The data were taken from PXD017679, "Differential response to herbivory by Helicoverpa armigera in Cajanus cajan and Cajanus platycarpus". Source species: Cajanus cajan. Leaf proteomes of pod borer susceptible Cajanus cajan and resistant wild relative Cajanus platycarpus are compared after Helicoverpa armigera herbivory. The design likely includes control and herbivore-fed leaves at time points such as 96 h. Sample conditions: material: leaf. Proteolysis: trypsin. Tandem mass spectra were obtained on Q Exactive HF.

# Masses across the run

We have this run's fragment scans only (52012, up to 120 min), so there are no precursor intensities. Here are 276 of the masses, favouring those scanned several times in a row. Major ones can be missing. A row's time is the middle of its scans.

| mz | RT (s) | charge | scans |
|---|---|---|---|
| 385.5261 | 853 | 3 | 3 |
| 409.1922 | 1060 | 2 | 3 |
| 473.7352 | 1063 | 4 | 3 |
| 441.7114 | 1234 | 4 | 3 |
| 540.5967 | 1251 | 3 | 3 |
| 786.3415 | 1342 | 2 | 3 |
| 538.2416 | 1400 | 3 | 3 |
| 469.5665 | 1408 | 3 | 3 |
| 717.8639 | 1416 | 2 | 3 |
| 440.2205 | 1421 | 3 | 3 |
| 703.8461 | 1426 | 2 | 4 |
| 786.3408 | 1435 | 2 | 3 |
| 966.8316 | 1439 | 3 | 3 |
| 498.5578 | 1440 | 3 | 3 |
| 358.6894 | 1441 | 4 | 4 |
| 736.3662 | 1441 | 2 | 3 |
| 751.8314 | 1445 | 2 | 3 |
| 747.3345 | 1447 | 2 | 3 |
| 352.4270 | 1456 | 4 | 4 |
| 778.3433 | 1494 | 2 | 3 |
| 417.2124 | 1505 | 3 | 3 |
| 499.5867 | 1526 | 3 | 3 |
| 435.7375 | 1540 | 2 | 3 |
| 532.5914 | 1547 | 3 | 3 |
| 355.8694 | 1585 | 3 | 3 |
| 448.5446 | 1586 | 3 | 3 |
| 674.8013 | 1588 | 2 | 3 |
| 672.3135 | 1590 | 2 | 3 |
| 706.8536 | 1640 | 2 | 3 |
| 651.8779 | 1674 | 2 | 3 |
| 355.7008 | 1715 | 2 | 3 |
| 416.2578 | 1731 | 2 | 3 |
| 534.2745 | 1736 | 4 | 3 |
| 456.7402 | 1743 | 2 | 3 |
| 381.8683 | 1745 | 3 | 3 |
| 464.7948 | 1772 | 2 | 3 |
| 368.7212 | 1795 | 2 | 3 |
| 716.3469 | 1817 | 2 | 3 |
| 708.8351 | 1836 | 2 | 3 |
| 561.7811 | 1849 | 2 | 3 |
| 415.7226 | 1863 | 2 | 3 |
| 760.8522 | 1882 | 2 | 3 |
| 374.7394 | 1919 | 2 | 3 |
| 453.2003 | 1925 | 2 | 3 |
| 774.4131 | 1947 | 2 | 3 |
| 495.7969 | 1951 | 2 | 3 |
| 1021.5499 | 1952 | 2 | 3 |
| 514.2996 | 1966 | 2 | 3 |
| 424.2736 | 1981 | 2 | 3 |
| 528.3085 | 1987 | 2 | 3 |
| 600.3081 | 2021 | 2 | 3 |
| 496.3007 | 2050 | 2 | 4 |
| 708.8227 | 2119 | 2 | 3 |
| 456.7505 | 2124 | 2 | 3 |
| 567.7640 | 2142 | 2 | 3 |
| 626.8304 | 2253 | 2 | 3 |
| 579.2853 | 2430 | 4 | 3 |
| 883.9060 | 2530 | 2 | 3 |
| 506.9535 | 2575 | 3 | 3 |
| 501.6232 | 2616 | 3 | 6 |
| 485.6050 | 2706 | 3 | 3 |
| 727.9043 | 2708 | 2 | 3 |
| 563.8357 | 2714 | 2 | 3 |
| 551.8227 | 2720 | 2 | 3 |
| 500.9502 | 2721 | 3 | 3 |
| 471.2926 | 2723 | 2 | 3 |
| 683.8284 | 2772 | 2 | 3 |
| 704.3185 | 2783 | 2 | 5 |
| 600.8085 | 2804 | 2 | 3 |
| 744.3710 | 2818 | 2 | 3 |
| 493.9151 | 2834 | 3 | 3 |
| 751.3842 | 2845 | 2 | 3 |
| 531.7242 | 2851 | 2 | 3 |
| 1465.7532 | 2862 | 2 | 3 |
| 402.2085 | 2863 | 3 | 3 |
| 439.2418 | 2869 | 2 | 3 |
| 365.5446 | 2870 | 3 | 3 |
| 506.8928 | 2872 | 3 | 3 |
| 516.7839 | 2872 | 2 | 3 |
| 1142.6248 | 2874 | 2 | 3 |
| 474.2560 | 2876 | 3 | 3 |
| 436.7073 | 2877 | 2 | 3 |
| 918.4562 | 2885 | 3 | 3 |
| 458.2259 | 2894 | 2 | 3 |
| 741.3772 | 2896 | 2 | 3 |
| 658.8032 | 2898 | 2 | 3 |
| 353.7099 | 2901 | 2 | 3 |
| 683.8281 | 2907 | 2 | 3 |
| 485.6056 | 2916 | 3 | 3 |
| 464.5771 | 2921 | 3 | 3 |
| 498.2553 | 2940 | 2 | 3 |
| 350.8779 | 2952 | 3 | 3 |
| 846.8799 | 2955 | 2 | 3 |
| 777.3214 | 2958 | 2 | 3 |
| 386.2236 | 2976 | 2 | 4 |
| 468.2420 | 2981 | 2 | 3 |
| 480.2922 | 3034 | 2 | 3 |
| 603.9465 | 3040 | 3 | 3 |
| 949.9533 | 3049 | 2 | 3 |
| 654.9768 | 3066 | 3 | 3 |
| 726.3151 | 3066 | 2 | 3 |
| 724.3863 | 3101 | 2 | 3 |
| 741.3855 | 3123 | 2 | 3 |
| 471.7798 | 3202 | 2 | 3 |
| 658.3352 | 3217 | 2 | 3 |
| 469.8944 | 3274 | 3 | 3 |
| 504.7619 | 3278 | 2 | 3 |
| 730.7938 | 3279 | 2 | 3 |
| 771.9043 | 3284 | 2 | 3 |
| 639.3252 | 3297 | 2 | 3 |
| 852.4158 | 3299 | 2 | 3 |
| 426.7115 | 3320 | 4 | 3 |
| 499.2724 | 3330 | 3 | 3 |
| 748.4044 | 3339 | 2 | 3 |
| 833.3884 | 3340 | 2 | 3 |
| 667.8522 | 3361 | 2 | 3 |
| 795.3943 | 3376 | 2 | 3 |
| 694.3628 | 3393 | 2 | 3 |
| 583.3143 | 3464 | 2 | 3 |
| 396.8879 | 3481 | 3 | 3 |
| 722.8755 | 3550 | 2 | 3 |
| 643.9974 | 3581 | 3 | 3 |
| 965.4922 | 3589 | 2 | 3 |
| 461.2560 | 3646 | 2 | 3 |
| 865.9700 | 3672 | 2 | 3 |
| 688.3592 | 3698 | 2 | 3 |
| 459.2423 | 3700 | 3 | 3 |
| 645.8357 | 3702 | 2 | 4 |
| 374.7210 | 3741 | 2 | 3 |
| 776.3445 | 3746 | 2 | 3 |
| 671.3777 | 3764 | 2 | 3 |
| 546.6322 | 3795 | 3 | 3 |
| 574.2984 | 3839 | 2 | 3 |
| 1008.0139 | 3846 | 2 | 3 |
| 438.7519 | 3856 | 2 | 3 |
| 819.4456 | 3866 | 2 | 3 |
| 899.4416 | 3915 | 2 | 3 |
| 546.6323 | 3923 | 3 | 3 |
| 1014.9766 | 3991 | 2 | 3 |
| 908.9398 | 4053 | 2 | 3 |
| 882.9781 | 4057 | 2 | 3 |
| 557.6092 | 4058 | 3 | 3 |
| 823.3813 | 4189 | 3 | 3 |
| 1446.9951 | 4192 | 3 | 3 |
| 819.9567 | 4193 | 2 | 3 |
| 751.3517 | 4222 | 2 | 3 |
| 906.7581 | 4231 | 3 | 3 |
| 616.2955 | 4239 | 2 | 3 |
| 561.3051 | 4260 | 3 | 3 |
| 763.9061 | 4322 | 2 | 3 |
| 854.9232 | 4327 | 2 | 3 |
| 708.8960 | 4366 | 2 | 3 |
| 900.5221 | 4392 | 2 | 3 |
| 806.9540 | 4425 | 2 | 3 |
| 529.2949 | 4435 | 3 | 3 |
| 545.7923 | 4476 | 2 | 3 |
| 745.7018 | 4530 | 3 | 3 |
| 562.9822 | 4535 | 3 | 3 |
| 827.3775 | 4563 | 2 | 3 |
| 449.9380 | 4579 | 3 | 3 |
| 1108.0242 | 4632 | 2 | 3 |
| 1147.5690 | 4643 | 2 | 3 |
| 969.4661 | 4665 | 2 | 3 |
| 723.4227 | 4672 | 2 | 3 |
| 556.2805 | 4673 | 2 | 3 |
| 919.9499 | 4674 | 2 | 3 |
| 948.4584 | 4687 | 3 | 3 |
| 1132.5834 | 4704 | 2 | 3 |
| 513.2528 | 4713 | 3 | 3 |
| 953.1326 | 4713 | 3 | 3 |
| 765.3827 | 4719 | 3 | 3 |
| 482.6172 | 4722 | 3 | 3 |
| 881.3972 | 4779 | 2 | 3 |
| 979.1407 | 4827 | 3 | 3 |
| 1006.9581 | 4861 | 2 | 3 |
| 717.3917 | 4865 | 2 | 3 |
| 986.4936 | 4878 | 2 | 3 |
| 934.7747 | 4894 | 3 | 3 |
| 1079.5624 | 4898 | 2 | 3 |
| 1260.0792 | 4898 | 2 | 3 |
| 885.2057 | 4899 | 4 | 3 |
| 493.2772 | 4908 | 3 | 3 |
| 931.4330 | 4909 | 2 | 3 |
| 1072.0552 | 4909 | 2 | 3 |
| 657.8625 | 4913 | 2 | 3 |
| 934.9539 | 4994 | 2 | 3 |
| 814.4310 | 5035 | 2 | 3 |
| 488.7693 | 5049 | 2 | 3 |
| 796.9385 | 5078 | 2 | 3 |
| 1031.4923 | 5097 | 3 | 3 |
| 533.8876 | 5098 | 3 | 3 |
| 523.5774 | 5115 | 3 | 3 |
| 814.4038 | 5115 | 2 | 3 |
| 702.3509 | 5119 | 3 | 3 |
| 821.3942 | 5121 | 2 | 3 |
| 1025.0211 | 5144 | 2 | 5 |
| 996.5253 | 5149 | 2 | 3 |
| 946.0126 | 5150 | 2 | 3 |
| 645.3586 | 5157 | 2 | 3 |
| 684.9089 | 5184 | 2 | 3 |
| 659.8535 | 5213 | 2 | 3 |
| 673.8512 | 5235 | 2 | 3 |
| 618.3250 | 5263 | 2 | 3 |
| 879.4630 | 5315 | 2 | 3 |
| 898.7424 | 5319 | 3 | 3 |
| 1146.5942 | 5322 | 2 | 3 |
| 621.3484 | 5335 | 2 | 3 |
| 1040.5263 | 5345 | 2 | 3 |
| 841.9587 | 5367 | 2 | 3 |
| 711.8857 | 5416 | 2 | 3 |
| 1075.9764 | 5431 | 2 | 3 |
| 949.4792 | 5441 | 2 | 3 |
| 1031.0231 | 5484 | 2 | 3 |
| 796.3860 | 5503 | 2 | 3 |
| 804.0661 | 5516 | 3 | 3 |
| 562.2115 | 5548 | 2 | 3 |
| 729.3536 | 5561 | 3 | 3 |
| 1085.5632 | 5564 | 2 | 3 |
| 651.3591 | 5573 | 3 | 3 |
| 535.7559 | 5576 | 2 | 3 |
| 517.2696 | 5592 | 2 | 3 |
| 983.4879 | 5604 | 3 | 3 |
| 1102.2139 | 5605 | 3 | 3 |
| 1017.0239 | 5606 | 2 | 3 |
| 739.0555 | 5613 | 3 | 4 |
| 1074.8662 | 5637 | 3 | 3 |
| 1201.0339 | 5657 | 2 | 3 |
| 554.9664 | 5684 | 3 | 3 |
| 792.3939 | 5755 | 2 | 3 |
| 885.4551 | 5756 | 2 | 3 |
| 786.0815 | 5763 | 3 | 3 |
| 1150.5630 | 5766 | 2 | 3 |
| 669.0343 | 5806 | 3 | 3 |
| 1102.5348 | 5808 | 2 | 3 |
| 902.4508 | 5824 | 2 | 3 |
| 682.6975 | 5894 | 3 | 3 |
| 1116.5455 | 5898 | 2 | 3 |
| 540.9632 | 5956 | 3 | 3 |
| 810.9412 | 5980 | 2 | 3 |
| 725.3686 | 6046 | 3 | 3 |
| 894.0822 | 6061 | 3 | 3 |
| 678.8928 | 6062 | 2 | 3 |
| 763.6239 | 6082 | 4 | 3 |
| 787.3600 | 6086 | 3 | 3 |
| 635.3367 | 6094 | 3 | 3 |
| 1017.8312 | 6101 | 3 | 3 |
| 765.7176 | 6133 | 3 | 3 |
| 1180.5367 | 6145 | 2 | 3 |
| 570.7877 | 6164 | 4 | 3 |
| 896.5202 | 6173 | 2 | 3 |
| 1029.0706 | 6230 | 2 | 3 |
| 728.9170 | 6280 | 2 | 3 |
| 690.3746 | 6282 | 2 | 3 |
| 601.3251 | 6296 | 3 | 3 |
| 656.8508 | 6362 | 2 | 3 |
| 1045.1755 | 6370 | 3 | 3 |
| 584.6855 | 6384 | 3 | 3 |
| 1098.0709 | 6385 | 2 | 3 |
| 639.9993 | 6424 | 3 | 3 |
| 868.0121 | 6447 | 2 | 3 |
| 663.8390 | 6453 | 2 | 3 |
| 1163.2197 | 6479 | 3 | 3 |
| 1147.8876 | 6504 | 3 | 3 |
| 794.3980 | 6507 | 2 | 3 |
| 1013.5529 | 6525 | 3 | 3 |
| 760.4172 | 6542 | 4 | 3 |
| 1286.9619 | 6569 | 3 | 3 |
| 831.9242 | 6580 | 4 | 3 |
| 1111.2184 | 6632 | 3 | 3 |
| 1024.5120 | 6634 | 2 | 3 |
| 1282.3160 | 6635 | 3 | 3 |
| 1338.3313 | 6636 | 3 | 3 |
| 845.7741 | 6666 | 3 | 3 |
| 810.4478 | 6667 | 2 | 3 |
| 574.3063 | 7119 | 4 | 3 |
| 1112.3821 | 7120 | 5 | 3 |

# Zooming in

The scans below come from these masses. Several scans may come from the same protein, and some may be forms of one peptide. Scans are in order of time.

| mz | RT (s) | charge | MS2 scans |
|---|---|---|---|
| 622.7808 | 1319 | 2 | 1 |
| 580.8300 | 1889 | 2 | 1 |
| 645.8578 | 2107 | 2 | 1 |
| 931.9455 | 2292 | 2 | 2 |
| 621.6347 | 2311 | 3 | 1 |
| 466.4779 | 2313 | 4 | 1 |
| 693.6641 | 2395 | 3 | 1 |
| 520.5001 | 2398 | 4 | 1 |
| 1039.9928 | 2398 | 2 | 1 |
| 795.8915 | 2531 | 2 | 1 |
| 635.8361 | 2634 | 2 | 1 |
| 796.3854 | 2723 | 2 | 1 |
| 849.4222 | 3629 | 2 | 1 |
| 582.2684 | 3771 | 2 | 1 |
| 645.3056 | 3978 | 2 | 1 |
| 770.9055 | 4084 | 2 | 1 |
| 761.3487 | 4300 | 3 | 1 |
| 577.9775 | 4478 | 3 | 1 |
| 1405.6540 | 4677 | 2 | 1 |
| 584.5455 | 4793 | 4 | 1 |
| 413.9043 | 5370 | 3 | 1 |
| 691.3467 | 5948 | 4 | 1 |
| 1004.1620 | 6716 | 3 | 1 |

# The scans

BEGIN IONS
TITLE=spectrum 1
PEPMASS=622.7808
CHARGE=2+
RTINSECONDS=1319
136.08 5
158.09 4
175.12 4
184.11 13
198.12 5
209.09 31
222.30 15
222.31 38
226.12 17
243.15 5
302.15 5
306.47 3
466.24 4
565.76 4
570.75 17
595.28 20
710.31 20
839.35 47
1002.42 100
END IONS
Peaks accounted for: 136.08: immonium Y; 158.09: y1-NH3; 175.12: y1; 226.12: b2-NH3; 243.15: b2; 466.24: y3; 565.76: y8++; 595.28: y4; 710.31: y5; 839.35: y6; 1002.42: y7
Potential peptides:
- NKYEDEQYR (confidence 99%)

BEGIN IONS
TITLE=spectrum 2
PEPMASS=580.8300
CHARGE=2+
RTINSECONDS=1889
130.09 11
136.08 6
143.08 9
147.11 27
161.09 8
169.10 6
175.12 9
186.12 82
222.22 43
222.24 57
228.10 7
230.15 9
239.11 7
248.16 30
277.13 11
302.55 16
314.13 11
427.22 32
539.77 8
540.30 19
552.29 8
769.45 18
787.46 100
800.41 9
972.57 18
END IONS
Peaks accounted for: 130.09: y1-NH3; 147.11: y1; 161.09: a2; 186.12: internal GK; 228.10: b3-H2O; 230.15: y2-H2O; 248.16: y2; 314.13: internal PSE; 427.22: internal PSEI; 540.30: internal PSEIL; 769.45: y7-H2O; 787.46: y7; 800.41: b8; 972.57: y9
Potential peptides:
- STGKPSEILTK (confidence 95%)

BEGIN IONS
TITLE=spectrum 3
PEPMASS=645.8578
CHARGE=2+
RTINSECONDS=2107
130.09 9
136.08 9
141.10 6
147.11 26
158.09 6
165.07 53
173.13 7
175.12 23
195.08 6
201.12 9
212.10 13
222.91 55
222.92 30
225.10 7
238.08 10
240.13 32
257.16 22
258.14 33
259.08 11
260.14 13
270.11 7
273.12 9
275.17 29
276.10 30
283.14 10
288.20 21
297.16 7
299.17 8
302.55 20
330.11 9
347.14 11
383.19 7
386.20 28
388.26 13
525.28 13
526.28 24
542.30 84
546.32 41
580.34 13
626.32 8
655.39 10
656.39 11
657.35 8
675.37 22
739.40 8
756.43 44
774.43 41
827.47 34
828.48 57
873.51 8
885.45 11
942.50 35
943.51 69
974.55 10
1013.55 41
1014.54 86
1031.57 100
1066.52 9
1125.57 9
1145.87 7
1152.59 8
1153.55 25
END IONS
Peaks accounted for: 130.09: y1-NH3; 147.11: y1; 257.16: y2-H2O; 258.14: y2-NH3; 260.14: b2; 275.17: y2; 388.26: y3; 546.32: y5; 580.34: y11++; 657.35: y6-H2O; 675.37: y6; 774.43: y7; 885.45: b9-H2O; 974.55: y9; 1014.54: y10-NH3; 1031.57: y10
Potential peptides:
- MKGTVVEGTIQK (confidence 99%)
Likely also present: M(ox)QADATLPAAQR/2 at m/z 644.82, with 175.12: y1; 276.10: b2; 347.14: b3; 542.30: y5; 655.39: y6; 756.43: y7; 827.47: y8; 942.50: y9

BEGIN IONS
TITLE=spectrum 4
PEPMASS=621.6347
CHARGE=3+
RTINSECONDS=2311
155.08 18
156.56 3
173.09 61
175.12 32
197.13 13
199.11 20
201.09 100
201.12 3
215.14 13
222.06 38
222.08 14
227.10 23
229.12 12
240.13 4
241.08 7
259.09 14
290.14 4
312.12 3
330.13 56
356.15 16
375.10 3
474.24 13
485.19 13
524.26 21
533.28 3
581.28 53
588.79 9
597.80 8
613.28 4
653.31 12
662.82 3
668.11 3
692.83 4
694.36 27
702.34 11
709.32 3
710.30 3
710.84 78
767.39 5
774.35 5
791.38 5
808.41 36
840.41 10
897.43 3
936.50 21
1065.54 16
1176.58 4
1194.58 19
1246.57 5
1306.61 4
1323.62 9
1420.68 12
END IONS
Peaks accounted for: 155.08: internal GP; 173.09: a2; 175.12: y1; 199.11: internal PE-CO; 201.09: b2; 227.10: internal PE; 241.08: internal EE-H2O; 259.09: internal EE; 290.14: y2; 312.12: b3-H2O; 330.13: b3; 356.15: internal PEE; 485.19: internal PEEE; 524.26: y4; 533.28: y9++; 581.28: y5; 588.79: y10-H2O++; 597.80: y10++; 613.28: internal PEEEK; 653.31: y11-H2O++; 694.36: y6; 702.34: y12-NH3++; 710.84: y12++; 767.39: y13++; 791.38: y7-NH3; 808.41: y7; 936.50: y8; 1065.54: y9; 1176.58: y10-H2O; 1194.58: y10; 1306.61: y11-NH3; 1323.62: y11; 1420.68: y12
Potential peptides:
- AEEIPEEEKNLGPHDR (confidence 99%)

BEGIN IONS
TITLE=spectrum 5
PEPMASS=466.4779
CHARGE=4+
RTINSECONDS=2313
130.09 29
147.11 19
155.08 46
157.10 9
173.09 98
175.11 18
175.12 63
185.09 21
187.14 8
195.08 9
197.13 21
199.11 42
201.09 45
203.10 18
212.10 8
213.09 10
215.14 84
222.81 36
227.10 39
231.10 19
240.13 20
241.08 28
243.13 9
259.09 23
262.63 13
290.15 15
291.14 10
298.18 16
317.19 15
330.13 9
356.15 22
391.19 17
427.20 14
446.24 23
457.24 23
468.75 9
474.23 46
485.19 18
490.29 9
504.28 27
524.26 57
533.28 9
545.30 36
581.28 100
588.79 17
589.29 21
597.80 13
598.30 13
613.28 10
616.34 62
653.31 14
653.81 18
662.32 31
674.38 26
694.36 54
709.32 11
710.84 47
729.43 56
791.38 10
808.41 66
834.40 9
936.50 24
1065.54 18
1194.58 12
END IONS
Same neutral mass as scan 4, in a different charge state and at about the same time. The peaks in common include that scan's y6, y7, y8, y9, y9++, y10, y10++ and y12++.
Peaks accounted for: 155.08: internal GP; 173.09: a2; 175.12: y1; 199.11: internal PE-CO; 201.09: b2; 215.14: internal EI-CO; 227.10: internal PE; 231.10: internal EE-CO; 241.08: internal EE-H2O; 243.13: internal EI; 259.09: internal EE; 262.63: y4++; 290.15: y2; 291.14: y5++; 330.13: b3; 356.15: internal PEE; 427.20: y3; 468.75: y8++; 474.23: y12+++; 485.19: internal PEEE; 524.26: y4; 533.28: y9++; 581.28: y5; 588.79: y10-H2O++; 589.29: y10-H2O++ isotope; 597.80: y10++; 598.30: y10++ isotope; 613.28: internal PEEEK; 653.31: y11-H2O++; 653.81: y11-NH3++; 662.32: y11++; 694.36: y6; 710.84: y12++; 791.38: y7-NH3; 808.41: y7; 936.50: y8; 1065.54: y9; 1194.58: y10
Potential peptides:
- AEEIPEEEKNLGPHDR (confidence 99%)

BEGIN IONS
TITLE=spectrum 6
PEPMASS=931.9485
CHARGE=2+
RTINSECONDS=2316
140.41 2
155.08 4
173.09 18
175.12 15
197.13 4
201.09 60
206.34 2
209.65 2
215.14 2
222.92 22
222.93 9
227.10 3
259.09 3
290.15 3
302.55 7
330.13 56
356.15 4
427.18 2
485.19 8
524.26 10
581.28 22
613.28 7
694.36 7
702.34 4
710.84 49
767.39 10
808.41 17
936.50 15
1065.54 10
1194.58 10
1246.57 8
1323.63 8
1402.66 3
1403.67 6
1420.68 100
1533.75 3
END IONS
Same neutral mass as scan 5, in a different charge state and at about the same time. Shared peaks include scan 5's y4, y5, y6, y7, y8, y9, y10 and y12++.
Peaks accounted for: 155.08: internal GP; 173.09: a2; 175.12: y1; 201.09: b2; 227.10: internal PE; 259.09: internal EE; 290.15: y2; 330.13: b3; 356.15: internal PEE; 485.19: internal PEEE; 524.26: y4; 581.28: y5; 613.28: internal PEEEK; 694.36: y6; 702.34: y12-NH3++; 710.84: y12++; 767.39: y13++; 808.41: y7; 936.50: y8; 1065.54: y9; 1194.58: y10; 1323.63: y11; 1420.68: y12; 1533.75: y13
Potential peptides:
- AEEIPEEEKNLGPHDR (confidence 99%)

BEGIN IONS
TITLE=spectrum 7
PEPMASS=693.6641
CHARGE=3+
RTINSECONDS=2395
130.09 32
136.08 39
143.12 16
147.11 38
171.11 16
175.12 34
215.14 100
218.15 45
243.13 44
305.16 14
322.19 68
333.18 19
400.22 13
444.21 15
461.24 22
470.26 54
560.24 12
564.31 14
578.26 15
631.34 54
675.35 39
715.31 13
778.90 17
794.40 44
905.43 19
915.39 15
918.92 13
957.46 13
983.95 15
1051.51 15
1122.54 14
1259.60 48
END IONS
Peaks accounted for: 130.09: y1-NH3; 136.08: immonium Y; 143.12: internal GL-CO; 147.11: y1; 171.11: internal GL; 215.14: a2; 218.15: y2; 243.13: b2; 333.18: y3; 444.21: y4-NH3; 461.24: y4; 631.34: y6; 794.40: y7; 905.43: y8-NH3; 918.92: y16++; 957.46: b8; 1051.51: y9; 1122.54: y10; 1259.60: y11
Potential peptides:
- LEGDNKYHAEQYGLQDAK (confidence 99%)

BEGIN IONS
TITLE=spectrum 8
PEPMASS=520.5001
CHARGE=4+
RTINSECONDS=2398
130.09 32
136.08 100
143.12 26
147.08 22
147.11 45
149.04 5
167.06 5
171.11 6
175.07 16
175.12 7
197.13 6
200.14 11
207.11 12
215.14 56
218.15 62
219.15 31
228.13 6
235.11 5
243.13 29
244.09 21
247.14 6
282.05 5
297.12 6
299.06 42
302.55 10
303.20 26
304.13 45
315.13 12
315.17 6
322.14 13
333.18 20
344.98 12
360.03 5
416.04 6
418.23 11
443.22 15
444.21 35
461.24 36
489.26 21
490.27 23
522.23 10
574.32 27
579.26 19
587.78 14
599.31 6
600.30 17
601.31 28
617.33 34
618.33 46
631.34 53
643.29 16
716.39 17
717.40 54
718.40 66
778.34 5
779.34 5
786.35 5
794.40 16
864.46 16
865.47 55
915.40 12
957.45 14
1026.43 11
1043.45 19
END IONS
The same neutral mass as scan 7, at another charge and at about the same time. The peaks in common include scan 7's b2, b8, y1, y2, y3, y4, y6 and y7.
Peaks accounted for: 130.09: y1-NH3; 136.08: immonium Y; 143.12: internal GL-CO; 147.11: y1; 171.11: internal GL; 200.14: y2-H2O; 215.14: a2; 218.15: y2; 243.13: b2; 244.09: internal QD; 315.13: internal QDA; 315.17: y3-H2O; 333.18: y3; 443.22: y4-H2O; 444.21: y4-NH3; 461.24: y4; 574.32: y5; 579.26: b10++; 631.34: y6; 643.29: b11++; 794.40: y7; 957.45: b8
Potential peptides:
- LEGDNKYHAEQYGLQDAK (confidence 99%)

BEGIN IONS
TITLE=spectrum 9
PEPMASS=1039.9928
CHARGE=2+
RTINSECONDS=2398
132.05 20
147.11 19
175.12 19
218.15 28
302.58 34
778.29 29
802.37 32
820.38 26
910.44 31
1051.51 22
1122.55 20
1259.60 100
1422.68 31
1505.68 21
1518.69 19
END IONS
Same neutral mass as scan 7, in a different charge state and at about the same time. The peaks in common include scan 7's y1, y2, y9, y10 and y11.
Peaks accounted for: 147.11: y1; 218.15: y2; 802.37: b7-H2O; 820.38: b7; 1051.51: y9; 1122.55: y10; 1259.60: y11; 1422.68: y12; 1505.68: b13
Potential peptides:
- LEGDNKYHAEQYGLQDAK (confidence 90%)

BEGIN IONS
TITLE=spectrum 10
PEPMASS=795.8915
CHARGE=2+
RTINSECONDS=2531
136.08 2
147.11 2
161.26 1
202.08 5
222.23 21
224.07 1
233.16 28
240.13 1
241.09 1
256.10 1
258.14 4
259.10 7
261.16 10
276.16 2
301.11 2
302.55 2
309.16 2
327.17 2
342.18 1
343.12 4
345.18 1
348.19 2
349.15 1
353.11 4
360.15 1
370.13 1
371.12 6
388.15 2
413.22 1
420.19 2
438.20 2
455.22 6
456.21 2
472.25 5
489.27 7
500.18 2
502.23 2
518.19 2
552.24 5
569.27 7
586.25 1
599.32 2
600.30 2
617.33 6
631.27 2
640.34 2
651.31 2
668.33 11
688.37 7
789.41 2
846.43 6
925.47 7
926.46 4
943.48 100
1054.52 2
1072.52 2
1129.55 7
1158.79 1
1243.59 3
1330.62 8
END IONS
Peaks accounted for: 147.11: y1; 202.08: internal SN; 233.16: a2; 241.09: internal SNG-H2O; 258.14: y2-H2O; 259.10: internal SNG; 261.16: b2; 276.16: y2; 301.11: internal NGE; 327.17: internal PGTA; 342.18: internal QNV; 348.19: b3; 388.15: internal SNGE; 413.22: internal AQNV; 455.22: internal PGTAQ; 472.25: y9++; 489.27: y4; 502.23: b5-NH3; 569.27: internal PGTAQN; 599.32: y5-H2O; 600.30: y5-NH3; 617.33: y5; 631.27: b6-NH3; 688.37: y6; 789.41: y7; 846.43: y8; 925.47: y9-H2O; 926.46: y9-NH3; 943.48: y9; 1054.52: y10-H2O; 1072.52: y10; 1129.55: y11; 1243.59: y12; 1330.62: y13
Potential peptides:
- FLSNGEPGTAQNVEK (confidence 99%)

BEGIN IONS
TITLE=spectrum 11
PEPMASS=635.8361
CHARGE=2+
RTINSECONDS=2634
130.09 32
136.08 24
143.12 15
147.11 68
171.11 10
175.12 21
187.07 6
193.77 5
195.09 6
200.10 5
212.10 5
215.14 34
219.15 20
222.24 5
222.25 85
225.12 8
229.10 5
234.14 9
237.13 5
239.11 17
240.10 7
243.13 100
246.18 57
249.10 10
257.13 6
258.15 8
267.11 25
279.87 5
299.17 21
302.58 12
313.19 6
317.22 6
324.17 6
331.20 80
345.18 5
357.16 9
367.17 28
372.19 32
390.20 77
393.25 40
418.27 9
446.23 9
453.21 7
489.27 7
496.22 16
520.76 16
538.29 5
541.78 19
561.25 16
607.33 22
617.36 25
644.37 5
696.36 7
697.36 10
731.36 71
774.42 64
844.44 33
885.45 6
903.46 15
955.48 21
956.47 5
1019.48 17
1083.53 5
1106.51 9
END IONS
Peaks accounted for: 130.09: y1-NH3; 143.12: a2; 147.11: y1; 171.11: b2; 234.14: y2; 299.17: b3; 313.19: y3-H2O; 331.20: y3; 446.23: y4; 541.78: y10-H2O++; 561.25: y5; 731.36: y7; 844.44: y8; 955.48: y9-NH3; 1083.53: y10-NH3
Potential peptides:
- VAQQLGLDDPSK (confidence 99%)

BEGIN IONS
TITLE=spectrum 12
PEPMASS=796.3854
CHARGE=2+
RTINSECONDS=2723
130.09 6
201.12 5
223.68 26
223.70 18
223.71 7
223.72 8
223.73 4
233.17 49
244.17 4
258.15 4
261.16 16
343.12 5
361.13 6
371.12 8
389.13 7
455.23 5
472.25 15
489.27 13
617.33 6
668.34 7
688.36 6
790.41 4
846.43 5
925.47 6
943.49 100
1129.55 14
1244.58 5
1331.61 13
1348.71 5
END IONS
Relative to scan 10, the neutral mass is about 0.99 Da heavier. Shared peaks include scan 10's b2, y4, y5, y6, y8, y9, y9++ and y11. Moved by the same mass: scan 10's y12 to 1244.58, y13 to 1331.61.
Peaks accounted for: 130.09: y1-NH3; 201.12: internal LS; 233.17: a2; 258.15: y2-H2O; 261.16: b2; 389.13: internal SN(deam)GE; 455.23: internal PGTAQ; 472.25: y9++; 489.27: y4; 617.33: y5; 688.36: y6; 846.43: y8; 925.47: y9-H2O; 943.49: y9; 1129.55: y11; 1244.58: y12; 1331.61: y13
Potential peptides:
- FLSN(deam)GEPGTAQNVEK (confidence 90%)

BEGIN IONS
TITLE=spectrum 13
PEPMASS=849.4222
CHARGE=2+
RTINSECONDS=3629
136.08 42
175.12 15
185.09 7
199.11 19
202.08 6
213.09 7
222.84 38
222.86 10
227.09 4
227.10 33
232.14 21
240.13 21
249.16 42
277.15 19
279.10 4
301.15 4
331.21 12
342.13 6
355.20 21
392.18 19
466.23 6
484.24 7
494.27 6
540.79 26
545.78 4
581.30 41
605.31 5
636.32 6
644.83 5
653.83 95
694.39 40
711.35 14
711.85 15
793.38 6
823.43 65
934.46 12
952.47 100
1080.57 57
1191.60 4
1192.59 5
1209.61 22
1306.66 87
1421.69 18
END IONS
Peaks accounted for: 136.08: immonium Y; 175.12: y1; 185.09: internal DP-CO; 199.11: internal PE-CO; 213.09: internal DP; 227.10: internal PE; 232.14: y2; 249.16: a2; 277.15: b2; 279.10: internal YD; 331.21: y3; 342.13: internal DPE; 355.20: internal PEK; 392.18: b3; 484.24: internal PEKE; 494.27: y4; 540.79: y9++; 581.30: y5; 605.31: y10++; 644.83: y11-H2O++; 653.83: y11++; 694.39: y6; 711.35: y12++; 711.85: y12++ isotope; 823.43: y7; 934.46: y8-H2O; 952.47: y8; 1080.57: y9; 1191.60: y10-H2O; 1192.59: y10-NH3; 1209.61: y10; 1306.66: y11; 1421.69: y12
Potential peptides:
- LYDPEKEELSYVGR (confidence 99%)

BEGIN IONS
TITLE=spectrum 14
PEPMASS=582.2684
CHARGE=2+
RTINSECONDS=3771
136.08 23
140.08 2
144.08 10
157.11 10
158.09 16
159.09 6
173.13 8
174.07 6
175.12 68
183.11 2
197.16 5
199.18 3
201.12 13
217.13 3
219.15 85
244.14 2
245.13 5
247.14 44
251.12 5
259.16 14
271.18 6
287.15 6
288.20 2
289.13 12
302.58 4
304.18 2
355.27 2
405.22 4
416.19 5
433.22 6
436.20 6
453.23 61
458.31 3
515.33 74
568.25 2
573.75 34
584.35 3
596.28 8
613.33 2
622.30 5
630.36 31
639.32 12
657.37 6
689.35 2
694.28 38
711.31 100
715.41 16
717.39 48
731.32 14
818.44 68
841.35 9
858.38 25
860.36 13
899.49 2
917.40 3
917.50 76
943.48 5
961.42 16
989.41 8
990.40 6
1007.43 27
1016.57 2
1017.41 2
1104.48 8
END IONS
Peaks accounted for: 136.08: immonium Y; 157.11: y1-H2O; 158.09: y1-NH3; 175.12: y1; 287.15: b2-NH3; 289.13: y2-NH3; 304.18: b2; 405.22: a3; 416.19: b3-NH3; 433.22: b3; 436.20: y3-NH3; 453.23: y3; 568.25: y4; 573.75: parent-NH3++; 596.28: b4; 694.28: b5-NH3; 711.31: b5; 731.32: y5; 841.35: b6-NH3; 858.38: b6; 860.36: y6; 961.42: a7; 989.41: b7; 990.40: y7-NH3; 1007.43: y7
Potential peptides:
- RFEYDFMR (confidence 99%)

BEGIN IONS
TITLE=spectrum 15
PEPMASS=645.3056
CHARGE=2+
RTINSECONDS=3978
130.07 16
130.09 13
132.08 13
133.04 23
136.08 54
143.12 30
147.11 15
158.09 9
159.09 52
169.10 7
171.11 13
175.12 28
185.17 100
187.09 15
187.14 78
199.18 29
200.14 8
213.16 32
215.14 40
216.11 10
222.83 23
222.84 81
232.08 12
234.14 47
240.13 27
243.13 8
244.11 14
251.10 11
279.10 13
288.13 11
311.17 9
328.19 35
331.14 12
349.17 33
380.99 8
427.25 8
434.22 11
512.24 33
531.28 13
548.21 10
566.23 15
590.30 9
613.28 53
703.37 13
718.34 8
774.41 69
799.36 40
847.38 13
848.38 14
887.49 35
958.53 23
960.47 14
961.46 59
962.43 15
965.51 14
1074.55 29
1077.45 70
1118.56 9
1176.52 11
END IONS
Peaks accounted for: 130.09: y1-NH3; 136.08: immonium Y; 147.11: y1; 159.09: immonium W; 185.17: a2; 213.16: b2; 234.14: y2; 328.19: b3; 349.17: y3; 512.24: y4; 566.23: internal DYWT; 613.28: y5; 799.36: y6; 962.43: y7; 1077.45: y8; 1176.52: y9
Potential peptides:
- IVDYWTYDSK (confidence 99%)

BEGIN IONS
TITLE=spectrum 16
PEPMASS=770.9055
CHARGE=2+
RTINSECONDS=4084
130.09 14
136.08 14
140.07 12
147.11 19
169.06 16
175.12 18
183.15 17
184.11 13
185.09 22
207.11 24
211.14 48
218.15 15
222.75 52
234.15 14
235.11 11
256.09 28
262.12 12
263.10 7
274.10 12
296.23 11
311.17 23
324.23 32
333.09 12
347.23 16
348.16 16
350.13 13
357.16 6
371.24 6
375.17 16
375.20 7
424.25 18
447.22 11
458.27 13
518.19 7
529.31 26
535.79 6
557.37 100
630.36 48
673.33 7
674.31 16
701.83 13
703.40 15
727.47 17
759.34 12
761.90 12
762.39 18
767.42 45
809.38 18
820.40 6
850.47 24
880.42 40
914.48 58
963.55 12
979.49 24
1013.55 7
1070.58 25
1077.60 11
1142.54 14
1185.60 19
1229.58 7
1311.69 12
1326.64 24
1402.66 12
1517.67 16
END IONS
Peaks accounted for: 130.09: y1-NH3; 147.11: y1; 218.15: y2; 673.33: b6-H2O; 674.31: b6-NH3; 703.40: y6; 761.90: parent-H2O++; 762.39: parent-NH3++; 820.40: b7-H2O; 850.47: y7; 963.55: y8; 1077.60: y9; 1311.69: y11
Potential peptides:
- QTSFNLFKEEVAK (confidence 90%)

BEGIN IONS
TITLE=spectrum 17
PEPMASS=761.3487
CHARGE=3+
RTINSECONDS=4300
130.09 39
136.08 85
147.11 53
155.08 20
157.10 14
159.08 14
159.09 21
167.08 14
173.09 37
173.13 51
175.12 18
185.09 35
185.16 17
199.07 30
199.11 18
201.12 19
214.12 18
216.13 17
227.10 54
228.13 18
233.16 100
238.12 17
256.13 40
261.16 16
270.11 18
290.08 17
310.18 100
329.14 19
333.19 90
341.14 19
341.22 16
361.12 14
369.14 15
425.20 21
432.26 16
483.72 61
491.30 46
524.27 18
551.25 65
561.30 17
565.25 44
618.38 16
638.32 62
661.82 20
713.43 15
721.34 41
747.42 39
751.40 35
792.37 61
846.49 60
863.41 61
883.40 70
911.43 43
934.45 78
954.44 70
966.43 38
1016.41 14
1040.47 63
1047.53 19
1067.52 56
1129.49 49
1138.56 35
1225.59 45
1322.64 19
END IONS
Peaks accounted for: 130.09: y1-NH3; 136.08: immonium Y; 147.11: y1; 233.16: a2; 261.16: b2; 310.18: y2; 329.14: internal NVD; 425.20: y3; 483.72: b8++; 524.27: y4; 565.25: b9++; 638.32: y5; 721.34: b6; 751.40: y6; 911.43: y7; 966.43: b8; 1040.47: y8; 1129.49: b9
Potential peptides:
- LFEGHHMNYIEC(cam)INVDYK (confidence 99%)

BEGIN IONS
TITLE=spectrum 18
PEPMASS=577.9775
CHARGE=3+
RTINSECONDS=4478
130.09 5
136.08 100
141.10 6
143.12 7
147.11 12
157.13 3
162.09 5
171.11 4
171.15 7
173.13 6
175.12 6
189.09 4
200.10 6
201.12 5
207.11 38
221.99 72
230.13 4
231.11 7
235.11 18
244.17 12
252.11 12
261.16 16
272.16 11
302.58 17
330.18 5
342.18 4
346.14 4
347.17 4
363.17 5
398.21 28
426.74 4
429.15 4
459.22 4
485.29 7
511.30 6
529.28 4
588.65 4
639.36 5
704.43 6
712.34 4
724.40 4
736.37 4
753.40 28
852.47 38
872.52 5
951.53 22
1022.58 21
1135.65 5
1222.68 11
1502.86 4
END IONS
Peaks accounted for: 130.09: y1-NH3; 136.08: immonium Y; 143.12: internal AV-CO; 147.11: y1; 171.11: internal AV; 173.13: internal SL-CO; 200.10: internal AQ; 201.12: internal SL; 207.11: a2; 235.11: b2; 252.11: internal HN; 261.16: y2; 272.16: internal SLA; 342.18: internal VNQ; 346.14: b3-NH3; 347.17: internal AQF; 363.17: b3; 398.21: y3; 426.74: y7++; 511.30: y4; 639.36: y5; 736.37: y6-NH3; 753.40: y6; 852.47: y7; 951.53: y8; 1022.58: y9; 1135.65: y10; 1222.68: y11
Potential peptides:
- YAQFSLAVVNQIHNK (confidence 99%)

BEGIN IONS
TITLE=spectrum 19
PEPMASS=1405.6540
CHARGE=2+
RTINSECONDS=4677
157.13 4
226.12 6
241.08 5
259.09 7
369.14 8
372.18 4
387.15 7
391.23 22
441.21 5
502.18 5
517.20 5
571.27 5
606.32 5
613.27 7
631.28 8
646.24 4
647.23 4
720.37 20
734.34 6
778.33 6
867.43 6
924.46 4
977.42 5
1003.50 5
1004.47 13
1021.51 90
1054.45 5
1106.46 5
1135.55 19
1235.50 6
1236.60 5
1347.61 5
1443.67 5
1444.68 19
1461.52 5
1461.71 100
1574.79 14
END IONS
Peaks accounted for: 157.13: a2; 226.12: internal PQ; 241.08: internal EE-H2O; 259.09: internal EE; 369.14: internal EEQ-H2O; 372.18: internal LEE; 387.15: internal EEQ; 391.23: y3; 441.21: internal PQTN; 571.27: b5; 606.32: y5; 631.28: internal PGFNNT; 720.37: y6; 734.34: b6; 867.43: y7; 924.46: y8; 977.42: b9; 1003.50: y9-H2O; 1004.47: y9-NH3; 1021.51: y9; 1106.46: b10; 1135.55: y10; 1235.50: b11; 1236.60: y11; 1444.68: y13-NH3; 1461.71: y13; 1574.79: y14
Potential peptides:
- ALEEQYGGEEELPQTNPGFNNTPFK via the M+1 peak (confidence 99%)

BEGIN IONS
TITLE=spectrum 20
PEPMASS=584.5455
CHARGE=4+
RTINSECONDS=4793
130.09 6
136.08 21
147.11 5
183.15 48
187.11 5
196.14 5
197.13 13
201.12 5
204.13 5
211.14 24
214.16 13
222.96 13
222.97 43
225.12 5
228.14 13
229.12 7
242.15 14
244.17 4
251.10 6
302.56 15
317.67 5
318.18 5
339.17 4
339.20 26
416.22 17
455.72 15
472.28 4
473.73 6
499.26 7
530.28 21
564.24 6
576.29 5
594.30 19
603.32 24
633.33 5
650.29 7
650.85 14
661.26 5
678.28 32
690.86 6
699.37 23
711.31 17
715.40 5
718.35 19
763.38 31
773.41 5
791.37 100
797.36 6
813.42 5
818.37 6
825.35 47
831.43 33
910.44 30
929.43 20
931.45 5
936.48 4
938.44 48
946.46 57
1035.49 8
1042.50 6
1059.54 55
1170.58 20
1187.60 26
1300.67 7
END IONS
Peaks accounted for: 130.09: y1-NH3; 136.08: immonium Y; 147.11: y1; 183.15: internal PL-CO; 187.11: y2-NH3; 201.12: internal LD-CO; 204.13: y2; 211.14: internal PL; 214.16: internal LQ-CO; 228.14: b2; 229.12: internal LD; 242.15: internal LQ; 318.18: y3; 339.20: internal PLQ; 416.22: y7++; 473.73: y8++; 499.26: b4; 530.28: y9++; 564.24: internal DRYE; 594.30: y10++; 603.32: y5; 650.85: y11++; 690.86: y12-NH3++; 699.37: y12++; 718.35: y6; 763.38: a6; 791.37: b6; 813.42: y7-H2O; 831.43: y7; 910.44: y15-NH3++; 929.43: y8-NH3; 938.44: b7; 946.46: y8; 1035.49: b8; 1059.54: y9; 1170.58: y10-NH3; 1187.60: y10
Potential peptides:
- INDRYEFPLQLDLDRENGK (confidence 99%)

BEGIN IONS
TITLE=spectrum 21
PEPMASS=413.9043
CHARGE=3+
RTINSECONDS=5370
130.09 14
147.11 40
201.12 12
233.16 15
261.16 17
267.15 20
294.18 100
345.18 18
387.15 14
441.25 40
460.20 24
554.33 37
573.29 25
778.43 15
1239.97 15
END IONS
Peaks accounted for: 130.09: y1-NH3; 147.11: y1; 233.16: internal LF-CO; 261.16: internal LF; 294.18: y2; 345.18: b3; 441.25: y3; 460.20: b4; 554.33: y4; 573.29: b5
Potential peptides:
- TKDDILLFFK (confidence 99%)

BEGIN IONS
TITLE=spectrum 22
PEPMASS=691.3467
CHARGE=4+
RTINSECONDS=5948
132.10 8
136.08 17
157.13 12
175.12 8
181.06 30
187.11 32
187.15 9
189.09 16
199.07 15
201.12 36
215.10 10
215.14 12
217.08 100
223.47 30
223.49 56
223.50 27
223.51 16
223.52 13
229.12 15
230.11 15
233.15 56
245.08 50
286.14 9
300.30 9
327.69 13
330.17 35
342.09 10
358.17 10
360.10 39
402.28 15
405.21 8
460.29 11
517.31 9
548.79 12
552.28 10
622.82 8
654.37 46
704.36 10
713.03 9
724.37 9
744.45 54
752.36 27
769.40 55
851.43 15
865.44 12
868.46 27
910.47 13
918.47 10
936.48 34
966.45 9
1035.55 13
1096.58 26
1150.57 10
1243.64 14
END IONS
Peaks accounted for: 136.08: immonium Y; 175.12: y1; 187.11: internal VD-CO; 187.15: internal LT-CO; 201.12: internal DL-CO; 215.10: internal VD; 215.14: internal LT; 217.08: a2; 229.12: internal DL; 230.11: internal TQ; 245.08: b2; 327.69: y5++; 330.17: internal DLT; 342.09: b3-H2O; 358.17: internal TQQ; 360.10: b3; 402.28: y3; 517.31: y4; 548.79: y9++; 654.37: y5; 752.36: y6-NH3; 769.40: y6; 851.43: y7-NH3; 868.46: y7; 910.47: y15++; 1096.58: y9; 1243.64: y10
Potential peptides:
- DEDLTQQIGKDIYFDLVDHDKVR (confidence 99%)
Likely also present: AIKFEFEAVDTI/2 at m/z 691.86, with 132.10: y1; 233.15: y2; 460.29: b4; 865.44: b7; 936.48: b8; 1035.55: b9; 1150.57: b10

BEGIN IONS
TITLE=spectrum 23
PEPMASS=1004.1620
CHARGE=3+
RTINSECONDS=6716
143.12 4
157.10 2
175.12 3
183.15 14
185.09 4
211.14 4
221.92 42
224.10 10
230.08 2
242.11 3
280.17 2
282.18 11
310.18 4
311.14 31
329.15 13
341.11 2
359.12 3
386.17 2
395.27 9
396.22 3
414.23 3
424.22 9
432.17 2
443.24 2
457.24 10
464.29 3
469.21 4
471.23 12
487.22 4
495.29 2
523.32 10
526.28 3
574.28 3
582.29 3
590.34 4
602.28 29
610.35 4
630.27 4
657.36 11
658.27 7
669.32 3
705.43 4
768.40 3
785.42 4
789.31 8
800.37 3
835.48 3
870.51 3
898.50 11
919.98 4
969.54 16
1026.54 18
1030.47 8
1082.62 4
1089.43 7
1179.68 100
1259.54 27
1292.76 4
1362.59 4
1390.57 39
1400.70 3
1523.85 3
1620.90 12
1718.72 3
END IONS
Peaks accounted for: 143.12: a2; 157.10: internal PS-CO; 183.15: internal IP-CO; 185.09: internal PS; 211.14: internal IP; 224.10: internal PSG-H2O; 230.08: internal ND; 242.11: internal PSG; 282.18: internal PLA; 310.18: y2; 329.15: internal PSGS; 341.11: internal END-H2O; 359.12: internal END; 395.27: internal IPLA; 432.17: internal YHM; 443.24: a4; 457.24: y3; 471.23: b4; 523.32: internal PLALQ; 574.28: a5; 590.34: y10++; 602.28: b5; 610.35: internal PLALQS; 630.27: b11++; 657.36: y5; 658.27: internal PTTEND; 768.40: y6-NH3; 785.42: y6; 800.37: b7; 898.50: y7; 969.54: y8; 1030.47: b9; 1082.62: y9; 1179.68: y10; 1259.54: b11; 1292.76: y11; 1362.59: a12; 1390.57: b12; 1523.85: y14; 1620.90: y15; 1718.72: b16
Potential peptides:
- AVYHMPTTENDMPSGSIPLALQSLFYK (confidence 99%)

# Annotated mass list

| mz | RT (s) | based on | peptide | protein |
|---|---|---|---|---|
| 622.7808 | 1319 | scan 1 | NKYEDEQYR | Peroxisomal membrane protein 11C (A0A151TBF2) |
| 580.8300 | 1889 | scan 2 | STGKPSEILTK | ubiquitinyl hydrolase 1 (A0A151TVL2) |
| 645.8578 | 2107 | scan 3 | MKGTVVEGTIQK | ubiquitinyl hydrolase 1 (A0A151TVL2) |
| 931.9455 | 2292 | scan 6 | AEEIPEEEKNLGPHDR | a variant or close relative of ubiquitinyl hydrolase 1 (A0A151TVL2) |
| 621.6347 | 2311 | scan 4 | AEEIPEEEKNLGPHDR | a variant or close relative of ubiquitinyl hydrolase 1 (A0A151TVL2) |
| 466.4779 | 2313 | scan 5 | AEEIPEEEKNLGPHDR | a variant or close relative of ubiquitinyl hydrolase 1 (A0A151TVL2) |
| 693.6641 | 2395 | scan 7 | LEGDNKYHAEQYGLQDAK | ubiquitinyl hydrolase 1 (A0A151TVL2) |
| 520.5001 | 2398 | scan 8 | LEGDNKYHAEQYGLQDAK | ubiquitinyl hydrolase 1 (A0A151TVL2) |
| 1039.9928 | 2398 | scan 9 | LEGDNKYHAEQYGLQDAK | ubiquitinyl hydrolase 1 (A0A151TVL2) |
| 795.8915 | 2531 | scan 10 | FLSNGEPGTAQNVEK | Peroxisomal membrane protein 11C (A0A151TBF2) |
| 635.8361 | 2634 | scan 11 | VAQQLGLDDPSK | a variant or close relative of ubiquitinyl hydrolase 1 (A0A151TVL2) |
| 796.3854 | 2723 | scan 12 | FLSN(deam)GEPGTAQNVEK | Peroxisomal membrane protein 11C (A0A151TBF2) |
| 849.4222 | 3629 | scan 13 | LYDPEKEELSYVGR | ubiquitinyl hydrolase 1 (A0A151TVL2) |
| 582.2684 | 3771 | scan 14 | RFEYDFMR | ubiquitinyl hydrolase 1 (A0A151TVL2) |
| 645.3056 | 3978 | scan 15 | IVDYWTYDSK | ubiquitinyl hydrolase 1 (A0A151TVL2) |
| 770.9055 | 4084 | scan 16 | QTSFNLFKEEVAK | ubiquitinyl hydrolase 1 (A0A151TVL2) |
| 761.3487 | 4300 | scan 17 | LFEGHHMNYIEC(cam)INVDYK | ubiquitinyl hydrolase 1 (A0A151TVL2) |
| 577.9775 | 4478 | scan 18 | YAQFSLAVVNQIHNK | ubiquitinyl hydrolase 1 (A0A151TVL2) |
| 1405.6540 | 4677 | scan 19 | ALEEQYGGEEELPQTNPGFNNTPFK via the M+1 peak | ubiquitinyl hydrolase 1 (A0A151TVL2) |
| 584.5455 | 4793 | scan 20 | INDRYEFPLQLDLDRENGK | ubiquitinyl hydrolase 1 (A0A151TVL2) |
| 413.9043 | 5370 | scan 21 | TKDDILLFFK | ubiquitinyl hydrolase 1 (A0A151TVL2) |
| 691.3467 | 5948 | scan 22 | DEDLTQQIGKDIYFDLVDHDKVR | ubiquitinyl hydrolase 1 (A0A151TVL2) |
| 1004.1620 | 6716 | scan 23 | AVYHMPTTENDMPSGSIPLALQSLFYK | ubiquitinyl hydrolase 1 (A0A151TVL2) |

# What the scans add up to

- Scans 1, 10 and 12: 2 peptides of Peroxisomal membrane protein 11C (KK1_018978, A0A151TBF2). These scans cover residues 37-51 and 163-171 of its 266 residues.
- Scans 2, 3, 4, 5, 6, 7, 8, 9, 11, 13, 14, 15, 16, 17, 18, 19, 20, 21, 22 and 23: 16 peptides of ubiquitinyl hydrolase 1 (KK1_010291, A0A151TVL2) or of its close relatives.